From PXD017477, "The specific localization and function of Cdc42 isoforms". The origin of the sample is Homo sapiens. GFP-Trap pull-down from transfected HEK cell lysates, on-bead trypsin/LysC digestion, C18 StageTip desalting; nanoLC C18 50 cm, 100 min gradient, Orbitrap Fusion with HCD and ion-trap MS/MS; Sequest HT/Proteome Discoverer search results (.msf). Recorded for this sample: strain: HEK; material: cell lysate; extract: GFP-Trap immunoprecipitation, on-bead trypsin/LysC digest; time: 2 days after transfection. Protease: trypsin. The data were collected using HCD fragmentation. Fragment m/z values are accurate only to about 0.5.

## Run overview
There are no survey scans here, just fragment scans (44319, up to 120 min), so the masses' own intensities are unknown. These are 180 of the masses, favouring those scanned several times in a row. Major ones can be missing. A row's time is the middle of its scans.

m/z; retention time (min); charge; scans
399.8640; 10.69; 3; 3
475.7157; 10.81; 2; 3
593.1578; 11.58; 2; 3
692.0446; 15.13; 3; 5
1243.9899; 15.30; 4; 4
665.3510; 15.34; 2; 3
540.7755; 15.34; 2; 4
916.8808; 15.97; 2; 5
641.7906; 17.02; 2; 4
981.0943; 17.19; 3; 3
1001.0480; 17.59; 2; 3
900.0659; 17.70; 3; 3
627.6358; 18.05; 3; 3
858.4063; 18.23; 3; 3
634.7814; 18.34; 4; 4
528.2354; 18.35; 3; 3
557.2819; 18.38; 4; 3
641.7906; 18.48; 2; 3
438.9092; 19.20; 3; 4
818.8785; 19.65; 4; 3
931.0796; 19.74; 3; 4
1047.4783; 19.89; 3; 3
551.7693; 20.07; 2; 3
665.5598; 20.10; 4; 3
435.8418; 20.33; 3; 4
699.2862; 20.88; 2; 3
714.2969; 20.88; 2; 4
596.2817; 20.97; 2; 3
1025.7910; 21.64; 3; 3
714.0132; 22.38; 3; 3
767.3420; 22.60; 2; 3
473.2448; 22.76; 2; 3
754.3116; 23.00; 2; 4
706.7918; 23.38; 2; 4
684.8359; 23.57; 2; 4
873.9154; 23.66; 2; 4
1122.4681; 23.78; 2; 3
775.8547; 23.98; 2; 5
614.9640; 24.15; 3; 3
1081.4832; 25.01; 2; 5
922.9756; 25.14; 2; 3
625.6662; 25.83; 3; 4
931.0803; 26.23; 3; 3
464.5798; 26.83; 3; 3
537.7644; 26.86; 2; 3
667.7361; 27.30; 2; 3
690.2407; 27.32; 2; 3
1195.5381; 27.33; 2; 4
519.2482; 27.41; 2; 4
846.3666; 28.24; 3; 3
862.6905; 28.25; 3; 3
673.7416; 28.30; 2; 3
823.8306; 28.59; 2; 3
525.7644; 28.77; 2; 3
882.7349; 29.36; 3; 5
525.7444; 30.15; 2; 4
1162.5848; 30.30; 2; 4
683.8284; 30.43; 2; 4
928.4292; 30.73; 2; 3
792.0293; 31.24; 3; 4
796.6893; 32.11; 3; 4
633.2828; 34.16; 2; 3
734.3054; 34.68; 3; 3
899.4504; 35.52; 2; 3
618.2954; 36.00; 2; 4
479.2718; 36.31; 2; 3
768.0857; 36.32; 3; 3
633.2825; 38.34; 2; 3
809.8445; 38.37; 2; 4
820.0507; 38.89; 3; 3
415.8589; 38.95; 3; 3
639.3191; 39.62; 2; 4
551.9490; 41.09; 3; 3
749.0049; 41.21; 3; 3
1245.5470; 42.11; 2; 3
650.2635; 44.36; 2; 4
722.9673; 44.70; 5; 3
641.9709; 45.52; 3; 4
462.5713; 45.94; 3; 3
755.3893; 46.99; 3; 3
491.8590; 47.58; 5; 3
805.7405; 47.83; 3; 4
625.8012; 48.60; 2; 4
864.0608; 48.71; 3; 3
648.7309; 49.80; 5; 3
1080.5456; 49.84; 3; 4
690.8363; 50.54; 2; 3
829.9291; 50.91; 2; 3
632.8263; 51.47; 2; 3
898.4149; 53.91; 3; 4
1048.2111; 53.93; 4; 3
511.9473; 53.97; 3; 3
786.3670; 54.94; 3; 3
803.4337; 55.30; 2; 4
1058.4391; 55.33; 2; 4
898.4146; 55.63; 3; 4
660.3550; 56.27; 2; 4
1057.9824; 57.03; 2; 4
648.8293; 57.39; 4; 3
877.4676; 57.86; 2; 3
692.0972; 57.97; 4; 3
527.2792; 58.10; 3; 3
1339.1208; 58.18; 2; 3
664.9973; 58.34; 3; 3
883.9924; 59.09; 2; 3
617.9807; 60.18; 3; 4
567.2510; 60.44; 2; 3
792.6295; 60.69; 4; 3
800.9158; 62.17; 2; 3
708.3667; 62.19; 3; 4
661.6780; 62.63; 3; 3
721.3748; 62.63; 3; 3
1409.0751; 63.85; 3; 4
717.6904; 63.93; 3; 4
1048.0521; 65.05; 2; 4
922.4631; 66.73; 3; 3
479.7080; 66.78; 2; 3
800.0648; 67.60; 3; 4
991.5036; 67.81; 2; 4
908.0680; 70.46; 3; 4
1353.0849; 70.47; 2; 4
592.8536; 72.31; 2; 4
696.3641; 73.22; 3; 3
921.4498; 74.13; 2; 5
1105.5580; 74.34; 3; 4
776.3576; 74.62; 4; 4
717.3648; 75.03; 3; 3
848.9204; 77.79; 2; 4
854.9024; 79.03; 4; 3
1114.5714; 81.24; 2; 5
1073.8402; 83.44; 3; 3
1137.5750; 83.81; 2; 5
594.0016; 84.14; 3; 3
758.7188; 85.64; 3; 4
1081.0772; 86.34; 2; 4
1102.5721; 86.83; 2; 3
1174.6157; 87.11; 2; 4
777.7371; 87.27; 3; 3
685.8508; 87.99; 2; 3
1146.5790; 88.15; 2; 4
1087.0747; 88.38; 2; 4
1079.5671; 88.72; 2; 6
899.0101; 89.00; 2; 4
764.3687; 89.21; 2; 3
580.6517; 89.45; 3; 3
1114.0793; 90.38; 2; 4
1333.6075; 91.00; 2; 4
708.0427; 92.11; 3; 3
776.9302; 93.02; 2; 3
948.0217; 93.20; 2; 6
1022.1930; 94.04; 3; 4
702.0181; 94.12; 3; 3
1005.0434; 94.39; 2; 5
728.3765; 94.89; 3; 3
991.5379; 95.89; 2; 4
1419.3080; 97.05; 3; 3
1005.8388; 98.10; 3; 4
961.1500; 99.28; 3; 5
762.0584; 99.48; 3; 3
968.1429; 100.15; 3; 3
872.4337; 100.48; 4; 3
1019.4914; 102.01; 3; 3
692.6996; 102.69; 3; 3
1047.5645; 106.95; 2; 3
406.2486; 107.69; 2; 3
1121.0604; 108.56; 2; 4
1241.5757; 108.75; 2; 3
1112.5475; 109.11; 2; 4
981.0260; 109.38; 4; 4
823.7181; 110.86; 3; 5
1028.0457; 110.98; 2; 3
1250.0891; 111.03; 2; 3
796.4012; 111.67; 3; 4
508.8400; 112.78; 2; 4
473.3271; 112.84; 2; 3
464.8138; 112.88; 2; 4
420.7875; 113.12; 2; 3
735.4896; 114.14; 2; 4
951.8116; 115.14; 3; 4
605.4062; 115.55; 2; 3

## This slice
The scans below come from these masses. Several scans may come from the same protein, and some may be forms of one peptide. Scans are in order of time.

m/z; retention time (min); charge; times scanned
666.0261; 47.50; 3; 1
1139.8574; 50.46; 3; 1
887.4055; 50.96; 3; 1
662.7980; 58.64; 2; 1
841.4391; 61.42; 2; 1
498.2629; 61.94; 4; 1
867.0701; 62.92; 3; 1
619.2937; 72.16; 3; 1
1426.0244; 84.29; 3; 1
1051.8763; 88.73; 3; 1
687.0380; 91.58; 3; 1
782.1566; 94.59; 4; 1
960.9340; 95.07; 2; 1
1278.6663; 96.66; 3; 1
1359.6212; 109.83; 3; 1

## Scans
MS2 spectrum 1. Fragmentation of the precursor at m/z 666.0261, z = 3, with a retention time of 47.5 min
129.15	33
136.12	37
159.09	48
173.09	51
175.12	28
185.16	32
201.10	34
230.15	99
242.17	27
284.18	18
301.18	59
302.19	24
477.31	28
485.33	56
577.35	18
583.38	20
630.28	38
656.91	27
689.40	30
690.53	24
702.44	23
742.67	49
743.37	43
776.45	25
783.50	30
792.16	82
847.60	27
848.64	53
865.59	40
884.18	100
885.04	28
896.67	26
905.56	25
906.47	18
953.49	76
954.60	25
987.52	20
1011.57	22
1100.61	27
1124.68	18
Annotation: 175.12 = y1 | 230.15 = b2 | 284.18 = b3-NH3 | 301.18 = b3 | 742.67 = y12^2+ | 783.50 = y6 | 792.16 = y13^2+ | 848.64 = y14^2+ | 884.18 = y15^2+ | 896.67 = y7 | 1011.57 = y8 | 1100.61 = b10 | 1124.68 = y9
Possible peptides:
1. TQAIVCQQLDLTHLKER 0.90
Source protein: ATP-binding cassette sub-family E member 1 (ABCE1, P61221)

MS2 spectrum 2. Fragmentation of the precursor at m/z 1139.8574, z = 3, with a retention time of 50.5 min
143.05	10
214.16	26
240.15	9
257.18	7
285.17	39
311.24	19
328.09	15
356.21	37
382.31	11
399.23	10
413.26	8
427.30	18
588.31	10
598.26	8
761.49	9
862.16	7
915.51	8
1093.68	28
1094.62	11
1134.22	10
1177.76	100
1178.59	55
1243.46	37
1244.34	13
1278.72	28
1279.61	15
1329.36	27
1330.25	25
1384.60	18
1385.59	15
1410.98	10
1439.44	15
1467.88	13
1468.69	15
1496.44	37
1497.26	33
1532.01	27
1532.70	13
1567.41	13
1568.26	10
Annotation: 143.05 = b2 | 214.16 = b3 | 257.18 = a4 | 285.17 = b4 | 356.21 = b5 | 399.23 = a6 | 427.30 = b6 | 588.31 = y6 | 598.26 = b9 | 761.49 = y14^2+ or b10 | 915.51 = b12-H2O | 1093.68 = y20^2+ | 1134.22 = precursor-H2O^3+ | 1177.76 = y22^2+ | 1243.46 = y23^2+ | 1278.72 = y24^2+ | 1329.36 = y25^2+ | 1384.60 = y13 | 1385.59 = y13 iso1 | 1410.98 = y26^2+ | 1439.44 = y27^2+ | 1467.88 = y28^2+ | 1496.44 = y29^2+ | 1532.01 = y30^2+ | 1567.41 = y31^2+
Possible peptides:
1. AAAAAAGGGYTAMPAPMSVYSHPAHAEQYPGGMAR 0.90
Source protein: Forkhead box protein C1 (FOXC1, Q12948)

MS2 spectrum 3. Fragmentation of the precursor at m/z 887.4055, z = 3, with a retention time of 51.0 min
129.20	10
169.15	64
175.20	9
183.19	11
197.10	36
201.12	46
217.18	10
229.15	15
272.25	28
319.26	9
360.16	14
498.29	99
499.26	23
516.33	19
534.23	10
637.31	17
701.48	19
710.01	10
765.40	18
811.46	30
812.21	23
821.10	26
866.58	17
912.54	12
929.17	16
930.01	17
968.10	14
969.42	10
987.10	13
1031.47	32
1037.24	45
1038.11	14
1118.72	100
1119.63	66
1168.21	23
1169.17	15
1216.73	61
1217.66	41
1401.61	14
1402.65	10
Annotation: 175.20 = y1 | 201.12 = a2 | 229.15 = b2 | 272.25 = y2 | 498.29 = y4 | 499.26 = y4 iso1 | 516.33 = y9^2+ | 637.31 = b11^2+ | 701.48 = b12^2+ | 811.46 = y21^3+ | 821.10 = y14^2+ | 929.17 = y16^2+ | 1031.47 = y9 | 1037.24 = y18^2+ | 1118.72 = y19^2+ | 1168.21 = y20^2+ | 1216.73 = y21^2+ | 1401.61 = b12 | 1402.65 = b12 iso1
Possible peptides:
1. EVPVYTDSEPRQEVPMCSDPEPR 0.90
Source protein: Constitutive coactivator of peroxisome proliferator-activated receptor gamma (FAM120B, Q96EK7)

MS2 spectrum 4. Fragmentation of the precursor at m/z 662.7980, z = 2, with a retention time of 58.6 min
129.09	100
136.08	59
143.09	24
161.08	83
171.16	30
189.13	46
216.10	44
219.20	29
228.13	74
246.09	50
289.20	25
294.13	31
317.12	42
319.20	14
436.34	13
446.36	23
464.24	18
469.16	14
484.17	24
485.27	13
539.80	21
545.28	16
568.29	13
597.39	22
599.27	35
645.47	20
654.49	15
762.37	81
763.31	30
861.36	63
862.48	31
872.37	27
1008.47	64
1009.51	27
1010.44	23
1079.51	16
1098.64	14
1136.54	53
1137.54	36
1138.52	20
Annotation: 136.08 = imm. Y | 161.08 = a2 | 171.16 = b2-H2O | 189.13 = b2 | 228.13 = b3-H2O | 246.09 = b3 | 289.20 = a4 | 294.13 = y2 | 317.12 = b4 | 464.24 = b5 | 484.17 = y4 | 545.28 = b6-H2O | 599.27 = y5 | 762.37 = y6 | 763.31 = y6 iso1 | 861.36 = y7 | 862.48 = y7 iso1 | 1008.47 = y8 | 1009.51 = y8 iso1 | 1079.51 = y9 | 1136.54 = y10 | 1137.54 = y10 iso1
Possible peptides:
1. TSGAFVYDCSKF 0.90
Source protein: Forkhead box protein C1 (FOXC1, Q12948)

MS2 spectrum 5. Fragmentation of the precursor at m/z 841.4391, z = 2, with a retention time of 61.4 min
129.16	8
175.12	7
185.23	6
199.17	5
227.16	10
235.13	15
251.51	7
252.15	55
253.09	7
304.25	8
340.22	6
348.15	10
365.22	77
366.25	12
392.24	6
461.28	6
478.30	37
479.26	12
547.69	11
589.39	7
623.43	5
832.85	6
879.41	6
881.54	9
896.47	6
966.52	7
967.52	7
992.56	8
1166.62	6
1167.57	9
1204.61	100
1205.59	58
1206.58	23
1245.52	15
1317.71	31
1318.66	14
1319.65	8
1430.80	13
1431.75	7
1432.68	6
Annotation: 175.12 = y1 | 235.13 = b2-NH3 | 252.15 = b2 | 348.15 = b3-NH3 | 365.22 = b3 | 366.25 = b3 iso1 | 461.28 = b4-NH3 | 478.30 = b4 | 479.26 = b4 iso1 | 879.41 = y8 | 992.56 = y9 | 1204.61 = y11 | 1317.71 = y12 | 1318.66 = y12 iso1 | 1430.80 = y13 | 1431.75 = y13 iso1
Possible peptides:
1. NHLLPDIVTCVQSSR 0.90
Source protein: Cancer-related nucleoside-triphosphatase (NTPCR, Q9BSD7)

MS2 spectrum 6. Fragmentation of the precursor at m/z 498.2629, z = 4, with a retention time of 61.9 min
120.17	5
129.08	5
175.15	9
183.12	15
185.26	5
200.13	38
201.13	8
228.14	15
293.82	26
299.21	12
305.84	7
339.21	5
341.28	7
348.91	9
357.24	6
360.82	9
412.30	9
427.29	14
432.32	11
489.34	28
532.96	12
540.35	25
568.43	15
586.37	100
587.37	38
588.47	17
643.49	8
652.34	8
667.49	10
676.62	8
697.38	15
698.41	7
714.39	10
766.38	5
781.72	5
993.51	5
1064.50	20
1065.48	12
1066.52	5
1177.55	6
Annotation: 175.15 = y1 | 183.12 = b4^2+ | 293.82 = y6^2+ | 568.43 = y6-H2O | 586.37 = y6 | 587.37 = y6 iso1 | 643.49 = y7
Possible peptides:
1. HGLGWSAAPVAGADGGAGGLLR 0.90
Source protein: LON peptidase N-terminal domain and RING finger protein 1 (LONRF1, Q17RB8)

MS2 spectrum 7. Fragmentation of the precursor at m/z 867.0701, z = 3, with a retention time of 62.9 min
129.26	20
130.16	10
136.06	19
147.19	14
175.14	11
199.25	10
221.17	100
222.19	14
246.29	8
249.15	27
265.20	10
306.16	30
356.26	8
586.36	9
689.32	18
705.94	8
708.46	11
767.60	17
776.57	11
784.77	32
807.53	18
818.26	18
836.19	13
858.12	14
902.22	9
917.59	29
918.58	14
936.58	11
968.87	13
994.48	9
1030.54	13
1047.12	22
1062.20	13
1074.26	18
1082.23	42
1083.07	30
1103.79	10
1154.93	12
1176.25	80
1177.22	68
Annotation: 129.26 = y1-H2O | 136.06 = imm. Y | 147.19 = y1 | 221.17 = a2 | 246.29 = y2 | 249.15 = b2 | 306.16 = b3 | 356.26 = y3-H2O | 689.32 = y5 or y11^2+ | 767.60 = y12^2+ | 776.57 = b13-H2O^2+ | 784.77 = y19^3+ | 818.26 = y6 | 836.19 = y13^2+ | 917.59 = y7 or y14^2+ | 1030.54 = y8 | 1082.23 = y17^2+ | 1176.25 = y19^2+
Possible peptides:
1. TFGMAEEYHRESMLVEWEQVK 0.99
Source protein: Nuclear pore complex protein Nup93 (NUP93, Q8N1F7)

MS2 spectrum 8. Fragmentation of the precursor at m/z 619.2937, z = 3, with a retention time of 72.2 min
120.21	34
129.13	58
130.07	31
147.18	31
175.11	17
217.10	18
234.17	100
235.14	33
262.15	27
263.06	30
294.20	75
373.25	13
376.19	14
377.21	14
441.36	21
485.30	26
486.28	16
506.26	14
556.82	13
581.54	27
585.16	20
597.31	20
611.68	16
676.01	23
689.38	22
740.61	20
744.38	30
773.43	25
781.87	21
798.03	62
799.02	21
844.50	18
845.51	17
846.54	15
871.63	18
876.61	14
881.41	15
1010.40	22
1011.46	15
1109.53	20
Annotation: 120.21 = imm. F | 129.13 = y1-H2O | 147.18 = y1 | 234.17 = a2 | 262.15 = b2 | 294.20 = y2 | 377.21 = b3 | 441.36 = y7^2+ | 506.26 = b4 | 556.82 = b9^2+ | 581.54 = y14^3+ | 597.31 = y5 | 611.68 = y10^2+ | 676.01 = y11^2+ | 740.61 = y12^2+ | 744.38 = y6 | 781.87 = b13^2+ | 798.03 = y13^2+ | 871.63 = y14^2+ | 881.41 = y7 | 1010.40 = y8 | 1011.46 = y8 iso1 | 1109.53 = y9
Possible peptides:
1. NFDEKLVEHFCAEFK 0.90
Source protein: Heat shock protein 105 kDa (HSPH1, Q92598)

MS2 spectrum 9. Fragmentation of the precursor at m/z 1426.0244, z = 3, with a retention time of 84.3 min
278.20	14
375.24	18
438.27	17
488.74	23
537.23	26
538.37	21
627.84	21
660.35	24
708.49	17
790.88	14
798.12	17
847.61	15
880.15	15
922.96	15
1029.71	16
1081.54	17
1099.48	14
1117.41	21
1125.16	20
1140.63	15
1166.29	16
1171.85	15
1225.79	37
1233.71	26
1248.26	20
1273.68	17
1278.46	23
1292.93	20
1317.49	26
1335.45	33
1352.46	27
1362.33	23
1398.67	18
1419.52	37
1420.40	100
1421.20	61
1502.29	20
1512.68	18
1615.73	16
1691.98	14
Annotation: 375.24 = y4 | 438.27 = a5 | 537.23 = b6 | 660.35 = y7 | 1117.41 = b30^3+ | 1140.63 = y11 | 1166.29 = b21^2+ | 1273.68 = b12 | 1419.52 = precursor-H2O^3+ | 1615.73 = y29^2+ or b29-H2O^2+
Possible peptides:
1. EGAAHAFAQYNLDQFTPVKIEGYEDQVLITEHGDLGNGK with an M+1 precursor 0.40
2. EGAAHAFAQYNLDQ(deam)FTPVKIEGYEDQVLITEHGDLGNGK 0.20
3. EGAAHAFAQYNLDQFTPVKIEGYEDQ(deam)VLITEHGDLGNGK 0.15
Source protein: F-actin-capping protein subunit alpha-2 (CAPZA2, P47755), if the peptide is right

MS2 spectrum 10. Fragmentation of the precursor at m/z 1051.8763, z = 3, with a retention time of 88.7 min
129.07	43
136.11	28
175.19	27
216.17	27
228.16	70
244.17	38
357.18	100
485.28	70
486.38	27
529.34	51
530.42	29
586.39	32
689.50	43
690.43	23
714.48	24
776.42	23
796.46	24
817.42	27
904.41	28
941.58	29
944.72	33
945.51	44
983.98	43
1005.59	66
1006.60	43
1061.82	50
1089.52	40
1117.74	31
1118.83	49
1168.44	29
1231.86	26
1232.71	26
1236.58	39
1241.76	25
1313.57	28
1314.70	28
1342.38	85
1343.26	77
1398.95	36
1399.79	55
Annotation: 129.07 = y1-H2O | 136.11 = imm. Y | 228.16 = b2 | 357.18 = b3 | 530.42 = y4 | 904.41 = b16^2+ | 944.72 = y16^2+ | 1005.59 = y8 | 1006.60 = y8 iso1 | 1061.82 = y18^2+ | 1231.86 = y10 | 1313.57 = y22^2+ | 1342.38 = y23^2+ | 1398.95 = y24^2+
Possible peptides:
1. LNELGYEVLPHPPYSPDLLPTNYHVFK with an M+1 precursor 0.98
Source protein: Histone-lysine N-methyltransferase SETMAR (SETMAR, Q53H47)

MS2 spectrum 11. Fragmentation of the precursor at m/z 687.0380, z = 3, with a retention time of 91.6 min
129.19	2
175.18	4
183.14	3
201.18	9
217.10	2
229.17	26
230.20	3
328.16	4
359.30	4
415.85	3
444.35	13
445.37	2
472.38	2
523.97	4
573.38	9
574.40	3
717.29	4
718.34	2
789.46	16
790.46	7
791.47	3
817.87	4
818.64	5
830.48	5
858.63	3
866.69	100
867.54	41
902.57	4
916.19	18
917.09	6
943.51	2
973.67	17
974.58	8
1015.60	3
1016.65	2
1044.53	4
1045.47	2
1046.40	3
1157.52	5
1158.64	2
Annotation: 175.18 = y1 | 201.18 = a2 | 229.17 = b2 | 328.16 = b3 | 444.35 = y4 | 445.37 = y4 iso1 | 573.38 = y5 | 574.40 = y5 iso1 | 789.46 = y7 | 790.46 = y7 iso1 | 817.87 = y14^2+ | 866.69 = y15^2+ | 902.57 = y8 | 916.19 = y16^2+ | 973.67 = y17^2+ | 1015.60 = y9 | 1016.65 = y9 iso1 | 1044.53 = b9 | 1045.47 = b9 iso1 | 1157.52 = b10 | 1158.64 = b10 iso1
Possible peptides:
1. IDVPANRYDLLCLEGLVR 0.90
Source protein: Phenylalanine--tRNA ligase beta subunit (FARSB, Q9NSD9)

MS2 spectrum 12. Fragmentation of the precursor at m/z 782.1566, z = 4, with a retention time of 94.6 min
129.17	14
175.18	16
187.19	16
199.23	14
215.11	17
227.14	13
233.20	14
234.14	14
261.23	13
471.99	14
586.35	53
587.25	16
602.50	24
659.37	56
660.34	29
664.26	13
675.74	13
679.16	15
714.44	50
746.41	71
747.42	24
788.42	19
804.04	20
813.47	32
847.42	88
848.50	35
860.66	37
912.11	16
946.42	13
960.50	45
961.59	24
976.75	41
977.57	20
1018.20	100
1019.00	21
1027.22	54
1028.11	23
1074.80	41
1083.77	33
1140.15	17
Annotation: 175.18 = y1 | 602.50 = y5 or b16-H2O^3+ | 659.37 = y6 | 660.34 = y6 iso1 | 746.41 = y7 | 747.42 = y7 iso1 | 788.42 = b7 | 804.04 = b14^2+ | 847.42 = y8 | 848.50 = y8 iso1 | 860.66 = b15^2+ | 912.11 = b16^2+ | 960.50 = y9 | 961.59 = y9 iso1 | 976.75 = b17^2+ | 1018.20 = b18-H2O^2+ | 1027.22 = b18^2+ | 1074.80 = b19-H2O^2+ | 1083.77 = b19^2+ | 1140.15 = b20^2+
Possible peptides:
1. NFGVEKIPQSHIQQICETILTSGENLAR 0.90
Source protein: Glutathione S-transferase LANCL1 (LANCL1, O43813)

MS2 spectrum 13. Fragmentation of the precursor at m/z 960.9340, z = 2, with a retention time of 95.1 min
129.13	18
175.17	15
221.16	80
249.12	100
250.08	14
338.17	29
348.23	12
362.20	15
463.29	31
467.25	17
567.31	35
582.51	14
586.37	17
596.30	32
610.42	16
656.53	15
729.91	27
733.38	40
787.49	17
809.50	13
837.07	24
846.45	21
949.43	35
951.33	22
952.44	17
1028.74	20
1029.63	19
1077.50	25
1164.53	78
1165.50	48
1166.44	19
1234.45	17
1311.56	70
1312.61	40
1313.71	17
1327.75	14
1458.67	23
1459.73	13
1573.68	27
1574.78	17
Annotation: 175.17 = y1 | 221.16 = a2 | 249.12 = b2 | 338.17 = y2 | 348.23 = b3 | 463.29 = b4 | 467.25 = y3 | 596.30 = y4 | 610.42 = b5 | 656.53 = y10^2+ | 729.91 = y11^2+ | 733.38 = y5 | 787.49 = y12^2+ | 837.07 = y13^2+ | 846.45 = y6 | 949.43 = y7 | 1077.50 = y8 | 1164.53 = y9 | 1165.50 = y9 iso1 | 1311.56 = y10 | 1312.61 = y10 iso1 | 1458.67 = y11 | 1459.73 = y11 iso1 | 1573.68 = y12 | 1574.78 = y12 iso1
Possible peptides:
1. TFVDFFSQCLHEEYR 0.90
Source protein: Very-long-chain 3-oxoacyl-CoA reductase (HSD17B12, Q53GQ0)

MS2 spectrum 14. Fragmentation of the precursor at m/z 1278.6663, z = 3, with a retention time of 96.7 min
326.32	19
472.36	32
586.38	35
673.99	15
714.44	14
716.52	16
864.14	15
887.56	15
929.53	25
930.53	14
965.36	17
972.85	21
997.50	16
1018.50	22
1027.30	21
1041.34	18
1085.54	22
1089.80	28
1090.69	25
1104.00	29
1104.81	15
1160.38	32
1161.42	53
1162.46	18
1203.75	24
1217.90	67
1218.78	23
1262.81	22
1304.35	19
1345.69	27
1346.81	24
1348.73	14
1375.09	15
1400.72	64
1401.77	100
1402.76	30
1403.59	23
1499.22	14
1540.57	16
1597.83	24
Annotation: 326.32 = b3 | 472.36 = y4 | 673.99 = b12^2+ | 864.14 = y16^2+ | 887.56 = y8-H2O | 929.53 = b17^2+ | 1018.50 = y9 | 1104.00 = b20^2+ or y30^3+ | 1161.42 = b21^2+ | 1203.75 = y33^3+ | 1217.90 = b22^2+ or b11 | 1400.72 = y13
Possible peptides:
1. LLVVTDPRADHQ[+0.9840]PLTEASYVNLPTIALCNTDSPLR 0.50
Source protein: Small ribosomal subunit protein uS2 (RPSA, P08865) (or a close relative), if the peptide is right

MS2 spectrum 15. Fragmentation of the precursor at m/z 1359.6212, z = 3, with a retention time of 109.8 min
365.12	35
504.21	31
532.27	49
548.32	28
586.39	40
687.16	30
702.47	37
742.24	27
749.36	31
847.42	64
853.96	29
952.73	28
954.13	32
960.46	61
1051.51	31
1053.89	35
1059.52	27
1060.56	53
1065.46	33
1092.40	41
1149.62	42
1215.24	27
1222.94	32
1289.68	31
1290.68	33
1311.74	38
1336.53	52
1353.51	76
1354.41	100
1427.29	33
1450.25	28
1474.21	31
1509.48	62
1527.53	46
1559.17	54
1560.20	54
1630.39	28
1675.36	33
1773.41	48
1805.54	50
Annotation: 532.27 = b5 | 548.32 = y5 | 847.42 = b8 | 960.46 = b9 | 1059.52 = b10 | 1215.24 = y21^2+ or b32^3+ | 1289.68 = b12 | 1336.53 = y23^2+ | 1353.51 = precursor-H2O^3+ | 1509.48 = y26^2+ | 1559.17 = y27^2+
Possible peptides:
1. YGSSHTDVIVTEDENTAEFFLQHVDSACVFWNASTR with an M+1 precursor 0.50
2. YGSSHTDVIVTEDEN[+0.9840]TAEFFLQHVDSACVFWNASTR 0.10
The extra dalton could be deamidation or an isotope peak.
Source protein: Delta-1-pyrroline-5-carboxylate synthase (ALDH18A1, P54886), if the peptide is right

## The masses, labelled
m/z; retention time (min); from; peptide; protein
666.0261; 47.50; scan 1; TQAIVCQQLDLTHLKER; ABCE1
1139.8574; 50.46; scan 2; AAAAAAGGGYTAMPAPMSVYSHPAHAEQYPGGMAR; FOXC1
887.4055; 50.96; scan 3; EVPVYTDSEPRQEVPMCSDPEPR; FAM120B
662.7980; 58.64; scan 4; TSGAFVYDCSKF; FOXC1
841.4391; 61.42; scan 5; NHLLPDIVTCVQSSR; NTPCR
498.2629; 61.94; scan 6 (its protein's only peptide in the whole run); HGLGWSAAPVAGADGGAGGLLR; LONRF1 (rests on one peptide)
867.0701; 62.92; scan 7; TFGMAEEYHRESMLVEWEQVK; NUP93
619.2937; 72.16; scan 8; NFDEKLVEHFCAEFK; HSPH1
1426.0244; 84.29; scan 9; EGAAHAFAQYNLDQFTPVKIEGYEDQVLITEHGDLGNGK with an M+1 precursor (only a guess); CAPZA2, if the peptide is right
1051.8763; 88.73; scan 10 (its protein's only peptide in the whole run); LNELGYEVLPHPPYSPDLLPTNYHVFK with an M+1 precursor; SETMAR (rests on one peptide)
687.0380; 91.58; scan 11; IDVPANRYDLLCLEGLVR; FARSB
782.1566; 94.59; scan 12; NFGVEKIPQSHIQQICETILTSGENLAR; LANCL1
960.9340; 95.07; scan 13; TFVDFFSQCLHEEYR; HSD17B12
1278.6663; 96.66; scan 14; LLVVTDPRADHQ[+0.9840]PLTEASYVNLPTIALCNTDSPLR (only a guess); RPSA (or a close relative), if the peptide is right
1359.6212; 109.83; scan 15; YGSSHTDVIVTEDENTAEFFLQHVDSACVFWNASTR with an M+1 precursor (only a guess); ALDH18A1, if the peptide is right

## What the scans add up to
- Scans 2 and 4: 2 peptides of Forkhead box protein C1 (FOXC1, Q12948). These scans cover residues 28-62 and 542-553 of its 553 residues.